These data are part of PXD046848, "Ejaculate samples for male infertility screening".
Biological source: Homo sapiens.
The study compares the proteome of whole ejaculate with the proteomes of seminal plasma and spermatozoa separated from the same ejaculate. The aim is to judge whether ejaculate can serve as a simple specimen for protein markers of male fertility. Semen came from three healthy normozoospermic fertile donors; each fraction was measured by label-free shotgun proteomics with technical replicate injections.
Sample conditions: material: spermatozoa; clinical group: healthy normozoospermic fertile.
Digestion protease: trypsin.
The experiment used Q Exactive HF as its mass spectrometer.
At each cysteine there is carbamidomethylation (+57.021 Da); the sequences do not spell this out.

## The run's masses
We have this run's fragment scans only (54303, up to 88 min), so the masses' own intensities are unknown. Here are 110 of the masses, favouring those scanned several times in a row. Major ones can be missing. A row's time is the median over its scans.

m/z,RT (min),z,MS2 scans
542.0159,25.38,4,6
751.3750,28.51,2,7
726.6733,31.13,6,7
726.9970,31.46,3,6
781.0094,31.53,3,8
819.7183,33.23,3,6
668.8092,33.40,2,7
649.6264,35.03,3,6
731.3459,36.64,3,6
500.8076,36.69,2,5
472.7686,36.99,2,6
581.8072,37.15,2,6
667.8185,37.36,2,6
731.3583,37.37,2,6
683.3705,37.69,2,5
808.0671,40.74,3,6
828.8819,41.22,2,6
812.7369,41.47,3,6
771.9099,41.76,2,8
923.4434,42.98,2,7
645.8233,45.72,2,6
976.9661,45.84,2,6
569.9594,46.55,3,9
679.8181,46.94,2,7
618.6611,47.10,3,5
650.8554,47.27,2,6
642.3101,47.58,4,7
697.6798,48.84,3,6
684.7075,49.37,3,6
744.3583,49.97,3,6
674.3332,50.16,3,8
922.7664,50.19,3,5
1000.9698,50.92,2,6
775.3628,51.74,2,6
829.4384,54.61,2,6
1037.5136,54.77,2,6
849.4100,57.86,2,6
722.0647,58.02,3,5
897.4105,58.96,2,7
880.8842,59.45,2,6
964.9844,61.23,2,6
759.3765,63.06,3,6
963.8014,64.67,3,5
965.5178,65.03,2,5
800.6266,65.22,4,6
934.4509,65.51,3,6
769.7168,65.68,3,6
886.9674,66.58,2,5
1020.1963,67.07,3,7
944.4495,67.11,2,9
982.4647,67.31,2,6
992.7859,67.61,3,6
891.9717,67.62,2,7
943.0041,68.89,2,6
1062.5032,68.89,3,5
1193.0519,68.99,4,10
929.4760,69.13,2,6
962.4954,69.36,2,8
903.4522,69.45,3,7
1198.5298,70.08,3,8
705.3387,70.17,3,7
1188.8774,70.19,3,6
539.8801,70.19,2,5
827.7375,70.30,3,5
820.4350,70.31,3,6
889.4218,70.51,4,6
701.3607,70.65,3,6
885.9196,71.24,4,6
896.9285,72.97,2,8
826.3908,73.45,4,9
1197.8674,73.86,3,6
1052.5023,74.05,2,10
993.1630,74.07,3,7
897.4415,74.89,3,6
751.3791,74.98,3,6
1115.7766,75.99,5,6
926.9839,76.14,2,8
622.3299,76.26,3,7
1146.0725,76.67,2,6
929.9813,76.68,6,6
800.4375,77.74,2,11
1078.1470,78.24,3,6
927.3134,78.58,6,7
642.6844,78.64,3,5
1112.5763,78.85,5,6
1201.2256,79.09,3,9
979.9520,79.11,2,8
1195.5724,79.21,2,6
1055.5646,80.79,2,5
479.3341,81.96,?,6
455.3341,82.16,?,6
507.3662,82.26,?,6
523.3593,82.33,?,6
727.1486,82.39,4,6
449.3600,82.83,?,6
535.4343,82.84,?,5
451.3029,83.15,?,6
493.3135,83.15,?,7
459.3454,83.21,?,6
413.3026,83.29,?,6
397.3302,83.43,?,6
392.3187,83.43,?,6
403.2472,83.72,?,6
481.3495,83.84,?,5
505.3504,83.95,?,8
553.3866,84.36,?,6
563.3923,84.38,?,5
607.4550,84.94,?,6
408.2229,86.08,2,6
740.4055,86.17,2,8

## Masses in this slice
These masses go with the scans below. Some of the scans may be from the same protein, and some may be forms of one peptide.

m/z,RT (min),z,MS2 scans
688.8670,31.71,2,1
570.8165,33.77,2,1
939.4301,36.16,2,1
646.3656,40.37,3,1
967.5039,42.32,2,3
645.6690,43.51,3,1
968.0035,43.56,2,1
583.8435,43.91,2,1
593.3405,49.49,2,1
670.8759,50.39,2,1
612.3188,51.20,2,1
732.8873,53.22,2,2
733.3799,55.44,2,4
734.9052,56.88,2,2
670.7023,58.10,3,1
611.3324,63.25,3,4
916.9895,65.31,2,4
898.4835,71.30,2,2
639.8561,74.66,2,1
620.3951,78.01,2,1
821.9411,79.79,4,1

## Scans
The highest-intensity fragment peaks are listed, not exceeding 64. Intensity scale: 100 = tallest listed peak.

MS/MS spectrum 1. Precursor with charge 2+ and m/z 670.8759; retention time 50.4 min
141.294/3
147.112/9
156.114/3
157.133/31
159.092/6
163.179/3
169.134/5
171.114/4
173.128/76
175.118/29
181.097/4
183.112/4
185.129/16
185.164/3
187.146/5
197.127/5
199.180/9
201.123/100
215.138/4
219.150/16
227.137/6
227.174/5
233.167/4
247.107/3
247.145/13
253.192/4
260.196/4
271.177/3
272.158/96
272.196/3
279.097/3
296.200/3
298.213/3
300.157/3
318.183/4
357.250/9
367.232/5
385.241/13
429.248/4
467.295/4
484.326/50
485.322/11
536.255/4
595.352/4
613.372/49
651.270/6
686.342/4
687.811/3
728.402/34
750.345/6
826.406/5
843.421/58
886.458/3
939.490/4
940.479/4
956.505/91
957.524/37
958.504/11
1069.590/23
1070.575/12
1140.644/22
Labelled peaks: 157.133 LA-28 internal, 169.134 PV-28 internal, 173.128 a2, 175.118 y1, 183.112 b2-18, 185.129 LA internal, 197.127 PV internal, 199.180 IL-28 internal, 201.123 b2, 227.174 IL internal, 271.177 y2-17, 272.158 b3, 298.213 LAI internal, 357.250 a4, 367.232 b4-18, 385.241 b4, 467.295 y4-17, 484.326 y4, 595.352 b6-18, 613.372 y5, 728.402 y6, 826.406 y7-17, 843.421 y7, 939.490 y8-17, 956.505 y8, 1069.590 y9, 1140.644 y10
Match: SLAILDDEPVIR
Assignment confidence: 99%
From: Protein-glutamine gamma-glutamyltransferase 4 (TGM4, P49221)

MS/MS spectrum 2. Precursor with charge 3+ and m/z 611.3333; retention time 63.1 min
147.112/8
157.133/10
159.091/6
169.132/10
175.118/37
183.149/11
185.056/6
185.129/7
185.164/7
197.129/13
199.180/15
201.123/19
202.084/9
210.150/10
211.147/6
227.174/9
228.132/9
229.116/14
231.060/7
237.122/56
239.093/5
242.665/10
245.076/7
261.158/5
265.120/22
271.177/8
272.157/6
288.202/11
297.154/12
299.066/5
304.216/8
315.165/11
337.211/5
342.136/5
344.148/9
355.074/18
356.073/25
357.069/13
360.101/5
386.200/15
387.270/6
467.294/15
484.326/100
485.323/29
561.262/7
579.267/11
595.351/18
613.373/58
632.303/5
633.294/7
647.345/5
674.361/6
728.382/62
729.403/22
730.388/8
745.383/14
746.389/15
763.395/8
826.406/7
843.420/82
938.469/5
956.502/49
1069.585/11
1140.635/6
Compared with scan 1, the neutral mass is about 491.24 Da heavier. Shared peaks include that scan's y1, y4, y5, y7, y8, y9 and y10. Moved by the same mass: that scan's b3 to 763.395 (b7 here).
Labelled peaks: 157.133 LA-28 internal, 169.132 PV-28 internal, 175.118 y1, 185.129 LA internal, 197.129 PV internal, 199.180 IL-28 internal, 201.123 SL internal, 227.174 IL internal, 228.132 IN internal, 229.116 LD internal, 231.060 DD internal, 237.122 a2, 242.665 y4^2+, 245.076 DE internal, 265.120 b2, 271.177 y2-17, 272.157 SLA internal, 288.202 y2, 297.154 INS-18 internal, 315.165 INS internal, 360.101 DDE internal, 386.200 NSLA internal, 387.270 y3, 467.294 y4-17, 484.326 y4, 561.262 b5-18, 579.267 b5, 595.351 y5-18, 613.373 y5, 728.382 y6, 745.383 b7-18, 763.395 b7, 843.420 y7, 956.502 y8, 1069.585 y9, 1140.635 y10
Match: TYINSLAILDDEPVIR
Assignment confidence: 99%
From: Protein-glutamine gamma-glutamyltransferase 4 (TGM4, P49221)

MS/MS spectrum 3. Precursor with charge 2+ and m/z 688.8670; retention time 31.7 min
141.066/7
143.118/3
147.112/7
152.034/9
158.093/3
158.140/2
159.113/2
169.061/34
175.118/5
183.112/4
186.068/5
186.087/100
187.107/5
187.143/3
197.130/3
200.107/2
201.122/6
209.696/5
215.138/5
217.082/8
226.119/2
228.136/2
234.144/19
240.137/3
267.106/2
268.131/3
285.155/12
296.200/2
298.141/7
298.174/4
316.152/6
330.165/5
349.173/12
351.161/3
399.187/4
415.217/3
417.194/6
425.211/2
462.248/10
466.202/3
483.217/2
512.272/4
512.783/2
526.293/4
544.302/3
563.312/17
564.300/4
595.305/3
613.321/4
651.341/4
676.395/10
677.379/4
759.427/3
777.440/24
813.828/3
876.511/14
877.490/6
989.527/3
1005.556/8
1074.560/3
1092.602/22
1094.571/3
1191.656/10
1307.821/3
Labelled peaks: 147.112 y1, 158.093 a2, 159.113 VS-28 internal, 169.061 b2-17, 183.112 VT-18 internal, 186.087 b2, 187.107 VS internal, 187.143 TL-28 internal, 197.130 TL-18 internal, 201.122 VT internal, 215.138 TL internal, 217.082 SE internal, 228.136 QV internal, 234.144 y2, 268.131 b3-17, 285.155 b3, 298.141 VSE-18 internal, 316.152 VSE internal, 330.165 EVT internal, 349.173 y3, 462.248 y4, 483.217 b5-18, 563.312 y5, 651.341 y12-18^2+, 676.395 y6, 759.427 y7-18, 777.440 y7, 876.511 y8, 1005.556 y9, 1074.560 y10-18, 1191.656 y11
Match: GQVSEVTLTLDSK
Assignment confidence: 99%
From: Protein-glutamine gamma-glutamyltransferase 4 (TGM4, P49221)

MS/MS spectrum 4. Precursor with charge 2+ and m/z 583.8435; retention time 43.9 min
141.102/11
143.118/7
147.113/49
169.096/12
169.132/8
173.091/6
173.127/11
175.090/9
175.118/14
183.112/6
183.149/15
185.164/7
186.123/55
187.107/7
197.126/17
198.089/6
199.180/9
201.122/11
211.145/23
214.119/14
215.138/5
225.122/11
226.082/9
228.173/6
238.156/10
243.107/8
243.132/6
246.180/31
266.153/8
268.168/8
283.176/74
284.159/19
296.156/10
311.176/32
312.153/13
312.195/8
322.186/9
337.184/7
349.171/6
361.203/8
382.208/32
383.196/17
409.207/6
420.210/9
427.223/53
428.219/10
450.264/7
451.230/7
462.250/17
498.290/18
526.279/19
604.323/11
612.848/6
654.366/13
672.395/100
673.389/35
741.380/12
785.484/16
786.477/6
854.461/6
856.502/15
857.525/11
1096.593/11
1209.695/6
Labelled peaks: 147.113 y1, 198.089 b2, 246.180 y2, 283.176 a3, 311.176 b3, 361.203 y3, 382.208 b4, 462.250 y4, 672.395 y6, 785.484 y7, 856.502 y8
Match: NT(-18.01)LAIPLTDVK
Assignment confidence: 85%
From: Protein-glutamine gamma-glutamyltransferase 4 (TGM4, P49221)

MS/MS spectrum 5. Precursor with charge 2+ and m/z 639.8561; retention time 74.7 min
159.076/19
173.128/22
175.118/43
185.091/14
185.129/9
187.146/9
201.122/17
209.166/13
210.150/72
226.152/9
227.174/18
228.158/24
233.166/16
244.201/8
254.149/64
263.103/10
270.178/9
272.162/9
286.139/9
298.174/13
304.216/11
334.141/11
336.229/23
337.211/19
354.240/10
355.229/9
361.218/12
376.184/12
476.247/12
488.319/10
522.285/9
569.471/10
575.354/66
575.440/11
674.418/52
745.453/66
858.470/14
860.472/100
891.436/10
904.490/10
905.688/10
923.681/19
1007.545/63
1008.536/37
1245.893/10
Labelled peaks: 159.076 b2, 173.128 SL-28 internal, 175.118 y1, 201.122 SL internal, 227.174 LI internal, 254.149 b3-18, 263.103 FD internal, 272.162 b3, 286.139 DAV internal, 334.141 FDA internal, 376.184 LFD internal, 488.319 y4, 575.354 y5, 674.418 y6, 745.453 y7, 860.472 y8, 1007.545 y9
Match: ASLFDAVSSLIR
Assignment confidence: 99%
From: 5'-AMP-activated protein kinase subunit gamma-1 (PRKAG1, P54619)

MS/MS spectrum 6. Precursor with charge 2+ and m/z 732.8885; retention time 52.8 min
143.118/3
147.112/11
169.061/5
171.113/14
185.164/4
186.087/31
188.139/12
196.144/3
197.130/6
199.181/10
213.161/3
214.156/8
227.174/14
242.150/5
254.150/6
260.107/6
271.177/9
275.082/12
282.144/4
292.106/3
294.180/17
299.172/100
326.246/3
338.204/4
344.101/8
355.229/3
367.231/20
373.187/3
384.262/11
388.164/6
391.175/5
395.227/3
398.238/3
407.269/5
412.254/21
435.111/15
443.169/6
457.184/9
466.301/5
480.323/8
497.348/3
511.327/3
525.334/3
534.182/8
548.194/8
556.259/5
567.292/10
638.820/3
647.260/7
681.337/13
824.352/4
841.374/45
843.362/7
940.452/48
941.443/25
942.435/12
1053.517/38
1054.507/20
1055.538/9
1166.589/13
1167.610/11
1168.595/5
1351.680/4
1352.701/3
Labelled peaks: 143.118 a2, 147.112 y1, 171.113 b2, 185.164 LV-28 internal, 186.087 GQ internal, 199.181 LL-28 internal, 213.161 LV internal, 214.156 QL-28 internal, 227.174 LL internal, 242.150 QL internal, 260.107 VC internal, 271.177 a3, 275.082 CN internal, 282.144 b3-17, 294.180 y2, 299.172 b3, 373.187 LVC internal, 384.262 a4, 388.164 NCI internal, 395.227 b4-17, 407.269 y3, 412.254 b4, 435.111 CNC internal, 525.334 b5, 534.182 VCNC internal, 548.194 CNCI internal, 567.292 y4, 681.337 y5, 824.352 y6-17, 841.374 y6, 940.452 y7, 1053.517 y8, 1166.589 y9, 1351.680 y11
Match: IGQLLVCNCIFK
Assignment confidence: 99%
From: Protein-glutamine gamma-glutamyltransferase 4 (TGM4, P49221)

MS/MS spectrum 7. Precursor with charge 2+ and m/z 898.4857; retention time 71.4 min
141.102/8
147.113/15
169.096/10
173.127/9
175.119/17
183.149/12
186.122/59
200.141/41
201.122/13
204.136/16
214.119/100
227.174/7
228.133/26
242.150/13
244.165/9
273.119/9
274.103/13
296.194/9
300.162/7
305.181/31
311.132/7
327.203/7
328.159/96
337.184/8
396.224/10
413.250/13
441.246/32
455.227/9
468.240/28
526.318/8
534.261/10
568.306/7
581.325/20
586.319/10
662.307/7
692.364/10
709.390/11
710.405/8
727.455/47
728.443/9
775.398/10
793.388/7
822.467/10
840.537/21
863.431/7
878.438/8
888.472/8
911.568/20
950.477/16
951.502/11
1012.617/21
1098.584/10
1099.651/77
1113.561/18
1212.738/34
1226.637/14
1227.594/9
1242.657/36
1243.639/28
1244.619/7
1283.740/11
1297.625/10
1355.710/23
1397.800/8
Labelled peaks: 147.113 y1, 186.122 a2, 200.141 NI-28 internal, 204.136 y2, 214.119 b2, 227.174 IL internal, 228.133 NI internal, 242.150 LQ internal, 300.162 a3, 305.181 y3, 311.132 b3-17, 327.203 VNI internal, 328.159 b3, 413.250 a4, 441.246 b4, 468.240 y4, 581.325 y5, 692.364 y6-17, 709.390 y6, 822.467 y7, 951.502 y8, 1098.584 y9, 1242.657 y11, 1355.710 y12
Match: NVNILGSFELQLYTGK
Assignment confidence: 99%
From: Protein-glutamine gamma-glutamyltransferase 4 (TGM4, P49221)

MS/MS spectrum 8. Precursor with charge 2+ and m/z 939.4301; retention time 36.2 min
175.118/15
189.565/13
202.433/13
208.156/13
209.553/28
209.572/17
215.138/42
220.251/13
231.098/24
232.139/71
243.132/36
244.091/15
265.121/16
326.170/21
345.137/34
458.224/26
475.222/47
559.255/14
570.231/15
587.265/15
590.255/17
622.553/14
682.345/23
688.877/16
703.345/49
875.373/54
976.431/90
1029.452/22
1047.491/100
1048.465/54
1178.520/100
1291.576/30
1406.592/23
Labelled peaks: 175.118 y1, 215.138 a2, 231.098 TE internal, 232.139 y2, 243.132 b2, 244.091 EN internal, 326.170 b3-18, 345.137 TEN internal, 458.224 ITEN internal, 475.222 y4, 570.231 b5-17, 587.265 b5, 590.255 y5, 682.345 b6-18, 703.345 y6, 875.373 y8, 976.431 y9, 1029.452 y10-18, 1178.520 y11, 1291.576 y12
Match: EITENLMATGDLDQDGR
Assignment confidence: 99%
From: Plastin-2 (LCP1, P13796)

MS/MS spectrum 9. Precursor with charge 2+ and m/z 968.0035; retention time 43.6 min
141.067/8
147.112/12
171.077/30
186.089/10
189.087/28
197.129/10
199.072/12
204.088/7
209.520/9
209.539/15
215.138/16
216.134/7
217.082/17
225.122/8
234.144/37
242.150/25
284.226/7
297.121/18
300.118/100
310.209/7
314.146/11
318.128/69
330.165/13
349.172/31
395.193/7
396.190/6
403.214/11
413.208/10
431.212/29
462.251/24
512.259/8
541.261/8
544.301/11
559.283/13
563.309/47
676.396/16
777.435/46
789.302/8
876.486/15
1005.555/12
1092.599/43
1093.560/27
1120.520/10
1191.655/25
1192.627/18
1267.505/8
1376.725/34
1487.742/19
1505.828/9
Relative to scan 3, the neutral mass is about 558.27 Da heavier. Recurring here: scan 3's y2, y3, y4, y5, y6, y7, y9 and y11.
Labelled peaks: 147.112 y1, 171.077 b2-18, 186.089 QG internal, 189.087 b2, 197.129 TL-18 internal, 199.072 SQ(+0.98)-18 internal, 215.138 TL internal, 216.134 y2-18, 217.082 SQ(+0.98) internal, 234.144 y2, 242.150 IQ internal, 300.118 b3-18, 314.146 QGQ internal, 318.128 b3, 330.165 SQ(+0.98)I internal, 349.172 y3, 413.208 b4-18, 431.212 b4, 462.251 y4, 541.261 b5-18, 559.283 b5, 563.309 y5, 676.396 y6, 777.435 y7, 1005.555 y9, 1092.599 y10, 1191.655 y11, 1376.725 y13, 1487.742 y14-17
Match: TSQ(+0.98)IQGQVSEVTLTLDSK
Assignment confidence: 99%
From: Protein-glutamine gamma-glutamyltransferase 4 (TGM4, P49221)

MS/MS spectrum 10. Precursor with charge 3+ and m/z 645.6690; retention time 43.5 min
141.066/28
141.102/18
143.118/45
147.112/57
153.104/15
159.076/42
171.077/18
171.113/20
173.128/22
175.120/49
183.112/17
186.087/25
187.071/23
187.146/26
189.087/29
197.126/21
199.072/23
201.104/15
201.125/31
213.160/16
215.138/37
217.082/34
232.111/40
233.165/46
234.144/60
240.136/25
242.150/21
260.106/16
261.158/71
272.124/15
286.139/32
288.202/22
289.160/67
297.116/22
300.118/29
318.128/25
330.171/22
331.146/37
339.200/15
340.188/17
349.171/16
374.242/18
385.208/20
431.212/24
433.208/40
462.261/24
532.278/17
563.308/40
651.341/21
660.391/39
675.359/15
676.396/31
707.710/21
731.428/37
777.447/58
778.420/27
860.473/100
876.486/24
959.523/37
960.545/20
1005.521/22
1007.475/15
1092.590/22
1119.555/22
Same neutral mass as scan 9, in a different charge state and at about the same time. Recurring here: that scan's y1, y2, y3, y4, y5, y6, y7 and y10.
Labelled peaks: 147.112 y1, 171.077 b2-18, 189.087 b2, 234.144 y2, 300.118 b3-18, 318.128 b3, 349.171 y3, 431.212 b4, 462.261 y4, 563.308 y5, 651.341 y12-18^2+, 676.396 y6, 777.447 y7, 1092.590 y10
Match: TSQ(+0.98)IQGQVSEVTLTLDSK
Assignment confidence: 98%
From: Protein-glutamine gamma-glutamyltransferase 4 (TGM4, P49221)

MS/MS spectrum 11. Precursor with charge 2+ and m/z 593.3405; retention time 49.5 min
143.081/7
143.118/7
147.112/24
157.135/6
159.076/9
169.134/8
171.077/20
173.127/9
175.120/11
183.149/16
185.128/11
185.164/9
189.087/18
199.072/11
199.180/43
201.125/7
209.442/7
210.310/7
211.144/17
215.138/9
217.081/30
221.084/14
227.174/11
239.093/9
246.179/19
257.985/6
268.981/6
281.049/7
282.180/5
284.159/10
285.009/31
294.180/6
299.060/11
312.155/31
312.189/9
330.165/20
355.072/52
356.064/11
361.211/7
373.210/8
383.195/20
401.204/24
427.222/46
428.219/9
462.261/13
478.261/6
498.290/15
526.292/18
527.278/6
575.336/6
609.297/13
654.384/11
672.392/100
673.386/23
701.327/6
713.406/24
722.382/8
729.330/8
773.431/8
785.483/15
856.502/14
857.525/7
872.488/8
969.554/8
Relative to scan 4, the neutral mass is about 18.99 Da heavier. Shared peaks include that scan's y1, y2, y3, y4, y6, y7 and y8. Shifted by that mass: scan 4's b2 to 217.081, b3 to 330.165, b4 to 401.204.
Labelled peaks: 147.112 y1, 189.087 a2, 199.072 b2-18, 217.081 b2, 246.179 y2, 282.180 AIP internal, 294.180 PLT-18 internal, 312.155 b3-18, 312.189 PLT internal, 330.165 b3, 361.211 y3, 373.210 a4, 383.195 b4-18, 401.204 b4, 462.261 y4, 575.336 y5, 654.384 y6-18, 672.392 y6, 785.483 y7, 856.502 y8
Match: N(+0.98)TLAIPLTDVK
Assignment confidence: 99%
From: Protein-glutamine gamma-glutamyltransferase 4 (TGM4, P49221)

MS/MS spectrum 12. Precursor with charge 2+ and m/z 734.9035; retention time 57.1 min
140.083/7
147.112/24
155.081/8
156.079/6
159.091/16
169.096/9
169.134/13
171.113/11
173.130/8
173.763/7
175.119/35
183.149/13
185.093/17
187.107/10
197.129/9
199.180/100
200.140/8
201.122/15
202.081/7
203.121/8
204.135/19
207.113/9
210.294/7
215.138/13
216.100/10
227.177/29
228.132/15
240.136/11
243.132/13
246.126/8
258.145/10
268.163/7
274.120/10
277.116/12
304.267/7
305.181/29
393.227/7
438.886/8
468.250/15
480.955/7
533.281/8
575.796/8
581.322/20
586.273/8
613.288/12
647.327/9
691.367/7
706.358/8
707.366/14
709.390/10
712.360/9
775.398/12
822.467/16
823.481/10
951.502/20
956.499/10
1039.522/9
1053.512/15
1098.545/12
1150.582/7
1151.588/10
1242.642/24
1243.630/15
Compared with scan 7, the neutral mass is about 327.16 Da lighter. Shared peaks include that scan's y2, y3, y4, y5, y6, y7, y8 and y11.
Labelled peaks: 147.112 y1, 187.107 y2-17, 199.180 a2, 204.135 y2, 227.177 b2, 258.145 LGS internal, 305.181 y3, 468.250 y4, 581.322 y5, 647.327 b6, 691.367 y6-18, 709.390 y6, 822.467 y7, 951.502 y8, 1242.642 y11
Match: ILGSFELQLYTGK
Assignment confidence: 99%
From: Protein-glutamine gamma-glutamyltransferase 4 (TGM4, P49221)

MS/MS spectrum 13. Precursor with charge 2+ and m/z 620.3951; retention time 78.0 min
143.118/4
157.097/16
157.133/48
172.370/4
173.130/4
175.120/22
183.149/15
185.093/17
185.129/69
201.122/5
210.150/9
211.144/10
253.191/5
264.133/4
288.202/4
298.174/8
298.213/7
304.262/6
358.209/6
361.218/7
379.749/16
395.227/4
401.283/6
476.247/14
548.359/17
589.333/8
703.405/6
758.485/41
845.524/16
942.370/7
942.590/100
Labelled peaks: 157.097 PS-28 internal, 157.133 a2, 175.120 y1, 183.149 LP-28 internal, 185.093 PS internal, 185.129 b2, 211.144 LP internal, 288.202 y2, 298.174 LPS internal, 298.213 b3, 379.749 y6^2+, 395.227 LPSP internal, 401.283 y3, 548.359 y4, 758.485 y6, 845.524 y7, 942.590 y8
Match: ALLPSPLFLIR
Assignment confidence: 99%
From: Spermatogenesis-associated protein 31D1 (SPATA31D1, Q6ZQQ2)

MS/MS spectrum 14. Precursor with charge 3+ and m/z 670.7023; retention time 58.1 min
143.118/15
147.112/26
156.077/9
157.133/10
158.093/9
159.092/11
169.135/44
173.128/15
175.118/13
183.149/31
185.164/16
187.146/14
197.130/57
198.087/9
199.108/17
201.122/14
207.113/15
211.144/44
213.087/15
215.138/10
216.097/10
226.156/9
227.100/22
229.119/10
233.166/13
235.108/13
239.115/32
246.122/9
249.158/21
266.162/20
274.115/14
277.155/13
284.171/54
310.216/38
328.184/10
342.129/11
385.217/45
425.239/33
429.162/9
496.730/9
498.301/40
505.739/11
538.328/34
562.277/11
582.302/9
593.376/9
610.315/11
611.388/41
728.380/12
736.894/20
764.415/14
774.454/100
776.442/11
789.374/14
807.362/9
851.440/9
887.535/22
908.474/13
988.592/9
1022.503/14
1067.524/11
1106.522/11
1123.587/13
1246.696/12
Labelled peaks: 147.112 y1, 169.135 PV-28 internal, 183.149 a2, 187.146 TL-28 internal, 197.130 PV internal, 198.087 NT-18 internal, 201.122 ID-28 internal, 211.144 b2, 213.087 DP internal, 215.138 TL internal, 216.097 NT internal, 229.119 ID internal, 239.115 TH internal, 249.158 LY-28 internal, 266.162 y2-18, 277.155 LY internal, 284.171 y2, 310.216 b3, 328.184 VID internal, 342.129 DPE internal, 385.217 y3, 425.239 PVID internal, 429.162 DPES internal, 498.301 y4, 538.328 b5, 593.376 y5-18, 611.388 y5, 728.380 y13-17^2+, 736.894 y13^2+, 764.415 b7, 774.454 y6, 851.440 b8, 887.535 y7, 908.474 b9, 988.592 y8, 1022.503 b10, 1106.522 b11-17, 1246.696 y11
Match: LPVIDPESGNTLYILTHK
Assignment confidence: 99%
From: 5'-AMP-activated protein kinase subunit gamma-1 (PRKAG1, P54619)

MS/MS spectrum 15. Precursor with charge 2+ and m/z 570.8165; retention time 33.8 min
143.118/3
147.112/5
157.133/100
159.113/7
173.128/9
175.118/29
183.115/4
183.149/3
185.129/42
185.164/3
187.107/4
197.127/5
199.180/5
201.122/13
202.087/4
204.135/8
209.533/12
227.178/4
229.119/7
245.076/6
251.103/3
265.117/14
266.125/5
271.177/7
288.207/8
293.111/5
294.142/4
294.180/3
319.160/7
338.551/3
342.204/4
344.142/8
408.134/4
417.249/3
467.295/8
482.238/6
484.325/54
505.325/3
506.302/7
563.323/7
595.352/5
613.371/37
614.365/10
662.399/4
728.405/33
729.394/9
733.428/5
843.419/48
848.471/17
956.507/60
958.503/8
Compared with scan 1, this peptide measures about 200.12 Da lighter. Shared peaks include that scan's y1, y4, y5, y6, y7 and y8.
Labelled peaks: 157.133 a2, 175.118 y1, 185.129 b2, 199.180 IL-28 internal, 201.122 LD-28 internal, 227.178 IL internal, 229.119 LD internal, 245.076 DE internal, 271.177 y2-17, 288.207 y2, 342.204 ILD internal, 467.295 y4-17, 484.325 y4, 595.352 y5-18, 613.371 y5, 728.405 y6, 843.419 y7, 956.507 y8
Match: AILDDEPVIR
Assignment confidence: 99%
From: Protein-glutamine gamma-glutamyltransferase 4 (TGM4, P49221)

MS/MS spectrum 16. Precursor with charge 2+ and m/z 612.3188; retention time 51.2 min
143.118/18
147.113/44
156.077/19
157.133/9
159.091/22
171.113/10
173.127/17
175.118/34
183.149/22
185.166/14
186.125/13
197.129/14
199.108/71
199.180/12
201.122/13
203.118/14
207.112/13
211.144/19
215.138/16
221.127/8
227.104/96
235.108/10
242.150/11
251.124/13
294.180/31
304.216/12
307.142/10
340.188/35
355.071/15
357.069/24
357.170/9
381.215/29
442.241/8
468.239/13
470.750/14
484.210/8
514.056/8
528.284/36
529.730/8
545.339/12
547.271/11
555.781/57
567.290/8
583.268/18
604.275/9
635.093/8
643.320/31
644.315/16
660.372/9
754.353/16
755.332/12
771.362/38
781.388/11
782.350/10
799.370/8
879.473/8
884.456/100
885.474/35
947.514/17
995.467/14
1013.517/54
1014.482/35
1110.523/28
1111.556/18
Labelled peaks: 147.113 y1, 183.149 a2, 211.144 b2, 294.180 y2, 340.188 b3, 381.215 y3, 528.284 y4, 547.271 y9-17^2+, 555.781 y9^2+, 643.320 y5, 754.353 y6-17, 771.362 y6, 884.456 y7, 995.467 y8-18
Match: IPELQDFSFK
Assignment confidence: 99%
From: Testis-expressed protein 26 (TEX26, Q8N6G2)

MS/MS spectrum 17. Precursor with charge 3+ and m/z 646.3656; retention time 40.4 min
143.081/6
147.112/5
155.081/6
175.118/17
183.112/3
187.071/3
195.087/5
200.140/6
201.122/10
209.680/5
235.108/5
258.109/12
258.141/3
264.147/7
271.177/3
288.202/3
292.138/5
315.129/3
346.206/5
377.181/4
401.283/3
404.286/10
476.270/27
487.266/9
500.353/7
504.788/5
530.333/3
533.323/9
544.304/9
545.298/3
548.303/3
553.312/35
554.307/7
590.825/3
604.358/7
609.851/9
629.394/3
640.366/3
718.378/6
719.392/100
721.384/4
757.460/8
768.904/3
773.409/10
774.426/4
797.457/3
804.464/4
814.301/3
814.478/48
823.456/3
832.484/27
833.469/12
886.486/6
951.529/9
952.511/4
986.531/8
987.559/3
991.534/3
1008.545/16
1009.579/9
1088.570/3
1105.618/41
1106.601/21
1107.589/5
Labelled peaks: no ion series assigned
Match: not identified

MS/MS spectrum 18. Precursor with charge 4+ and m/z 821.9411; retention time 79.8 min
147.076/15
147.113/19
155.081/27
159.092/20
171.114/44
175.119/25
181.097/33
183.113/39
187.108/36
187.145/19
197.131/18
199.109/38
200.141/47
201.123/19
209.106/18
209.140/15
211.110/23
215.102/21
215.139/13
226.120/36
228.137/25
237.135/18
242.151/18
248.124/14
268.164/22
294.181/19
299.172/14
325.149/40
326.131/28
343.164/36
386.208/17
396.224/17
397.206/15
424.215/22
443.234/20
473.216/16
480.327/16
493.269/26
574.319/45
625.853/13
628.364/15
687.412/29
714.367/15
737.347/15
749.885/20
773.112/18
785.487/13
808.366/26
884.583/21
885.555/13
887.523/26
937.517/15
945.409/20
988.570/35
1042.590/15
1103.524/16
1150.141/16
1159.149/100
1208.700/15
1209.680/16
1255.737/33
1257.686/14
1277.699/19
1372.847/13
Labelled peaks: 147.113 y1, 187.108 a2, 215.102 b2, 386.208 y3-18, 574.319 y5, 628.364 y12^2+, 687.412 y6, 887.523 y8, 988.570 y9, 1255.737 y12
Match: VDPQLVDGHLSYFLGAIGM(+15.99)PGLTSLIGIQEK
Assignment confidence: 60%
From: Prostaglandin reductase 2 (PTGR2, Q8N8N7), if the peptide is right

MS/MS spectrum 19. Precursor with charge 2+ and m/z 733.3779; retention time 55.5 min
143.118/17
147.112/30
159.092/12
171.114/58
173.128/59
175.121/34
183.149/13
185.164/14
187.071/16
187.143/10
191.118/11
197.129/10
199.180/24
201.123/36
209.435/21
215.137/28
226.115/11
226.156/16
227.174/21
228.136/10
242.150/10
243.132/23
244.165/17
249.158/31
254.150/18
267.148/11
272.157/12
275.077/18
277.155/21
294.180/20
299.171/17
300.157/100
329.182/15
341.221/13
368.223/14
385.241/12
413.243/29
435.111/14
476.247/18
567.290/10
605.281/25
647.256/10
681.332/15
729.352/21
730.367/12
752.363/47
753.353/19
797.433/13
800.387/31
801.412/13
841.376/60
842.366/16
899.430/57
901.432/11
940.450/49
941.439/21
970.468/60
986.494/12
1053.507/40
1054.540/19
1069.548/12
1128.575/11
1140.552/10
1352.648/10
Compared with scan 6, this peptide measures about 0.98 Da heavier. Shared peaks include scan 6's b2, y1, y2, y4, y5, y6, y7 and y8. Shifted by that mass: scan 6's b3 to 300.157, b4 to 413.243, y11 to 1352.648.
Labelled peaks: 143.118 a2, 147.112 y1, 171.114 b2, 272.157 a3, 277.155 y2-17, 294.180 y2, 300.157 b3, 385.241 a4, 413.243 b4, 435.111 CNC internal, 567.290 y4, 681.332 y5, 841.376 y6, 940.450 y7, 1053.507 y8, 1352.648 y11
Match: IGQ(+0.98)LLVCNCIFK
Assignment confidence: 99%
From: Protein-glutamine gamma-glutamyltransferase 4 (TGM4, P49221)

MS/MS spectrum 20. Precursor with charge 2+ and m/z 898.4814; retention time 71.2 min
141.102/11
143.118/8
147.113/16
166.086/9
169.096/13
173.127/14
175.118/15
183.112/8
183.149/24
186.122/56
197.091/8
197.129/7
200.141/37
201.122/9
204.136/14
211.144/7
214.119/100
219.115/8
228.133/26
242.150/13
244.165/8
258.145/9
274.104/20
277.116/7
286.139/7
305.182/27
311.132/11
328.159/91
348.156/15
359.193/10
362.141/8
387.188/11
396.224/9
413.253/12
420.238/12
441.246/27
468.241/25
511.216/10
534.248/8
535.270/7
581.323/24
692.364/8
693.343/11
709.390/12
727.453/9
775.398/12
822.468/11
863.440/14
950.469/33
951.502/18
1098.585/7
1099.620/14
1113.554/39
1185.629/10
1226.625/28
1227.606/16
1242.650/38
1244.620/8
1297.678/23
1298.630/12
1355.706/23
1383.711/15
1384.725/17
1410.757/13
The same precursor as scan 7 and at about the same time. Shared peaks include that scan's y4, y5, y6, y7, y8, y9, y11 and y12.
Labelled peaks: 147.113 y1, 186.122 a2, 197.091 b2-17, 200.141 NI-28 internal, 204.136 y2, 214.119 b2, 228.133 NI internal, 242.150 LQ internal, 258.145 LGS internal, 277.116 FE internal, 305.182 y3, 311.132 b3-17, 328.159 b3, 413.253 a4, 441.246 b4, 468.241 y4, 581.323 y5, 692.364 y6-17, 709.390 y6, 822.468 y7, 951.502 y8, 1098.585 y9, 1185.629 y10, 1242.650 y11, 1355.706 y12
Match: NVNILGSFELQLYTGK
Assignment confidence: 99%
From: Protein-glutamine gamma-glutamyltransferase 4 (TGM4, P49221)

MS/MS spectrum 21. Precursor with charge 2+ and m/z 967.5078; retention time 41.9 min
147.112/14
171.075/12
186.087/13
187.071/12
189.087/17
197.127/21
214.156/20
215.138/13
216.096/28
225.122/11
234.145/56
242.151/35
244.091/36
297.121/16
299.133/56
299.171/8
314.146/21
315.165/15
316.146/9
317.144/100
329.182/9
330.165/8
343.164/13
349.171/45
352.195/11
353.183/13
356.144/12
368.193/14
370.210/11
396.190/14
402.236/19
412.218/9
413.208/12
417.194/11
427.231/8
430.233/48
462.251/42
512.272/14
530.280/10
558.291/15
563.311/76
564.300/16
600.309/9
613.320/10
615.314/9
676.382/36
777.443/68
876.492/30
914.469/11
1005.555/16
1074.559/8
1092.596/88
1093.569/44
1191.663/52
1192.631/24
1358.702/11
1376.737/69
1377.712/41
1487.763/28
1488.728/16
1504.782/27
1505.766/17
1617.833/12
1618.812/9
Relative to scan 10, the neutral mass is about 0.98 Da lighter. Recurring here: that scan's y1, y2, y3, y4, y5, y6, y7 and y10. Moved by the same mass: that scan's b3 to 317.144, b4 to 430.233.
Labelled peaks: 147.112 y1, 171.075 b2-18, 186.087 QG internal, 189.087 b2, 197.127 TL-18 internal, 214.156 QI-28 internal, 215.138 TL internal, 216.096 SQ internal, 234.145 y2, 242.151 QI internal, 299.133 b3-18, 299.171 IQG internal, 314.146 QGQ internal, 315.165 QVS internal, 317.144 b3, 329.182 SQI internal, 330.165 EVT internal, 349.171 y3, 370.210 QIQ internal, 402.236 a4, 412.218 b4-18, 413.208 b4-17, 427.231 QIQG internal, 430.233 b4, 462.251 y4, 558.291 b5, 563.311 y5, 615.314 b6, 676.382 y6, 777.443 y7, 876.492 y8, 1005.555 y9, 1074.559 y10-18, 1092.596 y10, 1191.663 y11, 1358.702 y13-18, 1376.737 y13, 1487.763 y14-17, 1504.782 y14
Match: TSQIQGQVSEVTLTLDSK
Assignment confidence: 99%
From: Protein-glutamine gamma-glutamyltransferase 4 (TGM4, P49221)

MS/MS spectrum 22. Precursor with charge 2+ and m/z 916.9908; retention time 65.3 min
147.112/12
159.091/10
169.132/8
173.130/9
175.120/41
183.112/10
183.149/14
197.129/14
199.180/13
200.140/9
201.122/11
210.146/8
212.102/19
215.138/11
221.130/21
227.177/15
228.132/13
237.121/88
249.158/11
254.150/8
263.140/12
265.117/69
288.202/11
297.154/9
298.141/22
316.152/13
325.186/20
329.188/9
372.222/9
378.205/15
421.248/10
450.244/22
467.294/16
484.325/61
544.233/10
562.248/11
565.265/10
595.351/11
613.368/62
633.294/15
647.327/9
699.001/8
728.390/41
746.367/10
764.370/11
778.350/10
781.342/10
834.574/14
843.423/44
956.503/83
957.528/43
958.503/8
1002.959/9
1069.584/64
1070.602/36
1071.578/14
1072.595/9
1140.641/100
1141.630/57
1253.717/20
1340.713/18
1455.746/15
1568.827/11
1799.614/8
Relative to scan 2, the neutral mass is about 0.99 Da heavier. Recurring here: scan 2's y2, y4, y5, y6, y7, y8, y9 and y10. Moved by the same mass: scan 2's b7 to 764.370.
Labelled peaks: 169.132 PV-28 internal, 173.130 SL-28 internal, 175.120 y1, 183.112 SL-18 internal, 197.129 PV internal, 201.122 SL internal, 237.121 a2, 265.117 b2, 288.202 y2, 298.141 IN(+0.98)S-18 internal, 316.152 IN(+0.98)S internal, 378.205 b3, 467.294 y4-17, 484.325 y4, 562.248 b5-18, 595.351 y5-18, 613.368 y5, 728.390 y6, 746.367 b7-18, 764.370 b7, 843.423 y7, 956.503 y8, 1069.584 y9, 1140.641 y10, 1253.717 y11, 1455.746 y13, 1568.827 y14
Match: TYIN(+0.98)SLAILDDEPVIR
Assignment confidence: 98%
From: Protein-glutamine gamma-glutamyltransferase 4 (TGM4, P49221)

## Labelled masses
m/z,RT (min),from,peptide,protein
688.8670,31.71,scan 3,GQVSEVTLTLDSK,TGM4
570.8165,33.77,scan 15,AILDDEPVIR,TGM4
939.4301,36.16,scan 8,EITENLMATGDLDQDGR,LCP1
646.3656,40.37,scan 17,unlabelled,-
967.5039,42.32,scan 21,TSQIQGQVSEVTLTLDSK,TGM4
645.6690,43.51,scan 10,TSQ(+0.98)IQGQVSEVTLTLDSK,TGM4
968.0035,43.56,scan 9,TSQ(+0.98)IQGQVSEVTLTLDSK,TGM4
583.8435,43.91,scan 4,NT(-18.01)LAIPLTDVK,TGM4
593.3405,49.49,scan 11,N(+0.98)TLAIPLTDVK,TGM4
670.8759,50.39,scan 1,SLAILDDEPVIR,TGM4
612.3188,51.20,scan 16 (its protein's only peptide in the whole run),IPELQDFSFK,TEX26 (rests on one peptide)
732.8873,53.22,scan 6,IGQLLVCNCIFK,TGM4
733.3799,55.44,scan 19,IGQ(+0.98)LLVCNCIFK,TGM4
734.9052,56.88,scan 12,ILGSFELQLYTGK,TGM4
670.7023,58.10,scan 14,LPVIDPESGNTLYILTHK,PRKAG1
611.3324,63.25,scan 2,TYINSLAILDDEPVIR,TGM4
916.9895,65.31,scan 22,TYIN(+0.98)SLAILDDEPVIR,TGM4
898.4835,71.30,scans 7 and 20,NVNILGSFELQLYTGK,TGM4
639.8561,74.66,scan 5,ASLFDAVSSLIR,PRKAG1
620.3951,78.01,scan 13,ALLPSPLFLIR,SPATA31D1
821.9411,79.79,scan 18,VDPQLVDGHLSYFLGAIGM(+15.99)PGLTSLIGIQEK (uncertain),"PTGR2, if the peptide is right"

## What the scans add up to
- Scans 1, 2, 3, 4, 6, 7, 9, 10, 11, 12, 15, 19, 20, 21 and 22: 9 peptides of Protein-glutamine gamma-glutamyltransferase 4 (TGM4, P49221). These scans cover residues 503-518, 529-562 and 599-621 of its 684 residues.
- Scans 5 and 14: 2 peptides of 5'-AMP-activated protein kinase subunit gamma-1 (PRKAG1, P54619). These scans cover residues 136-147 and 153-170 of its 331 residues.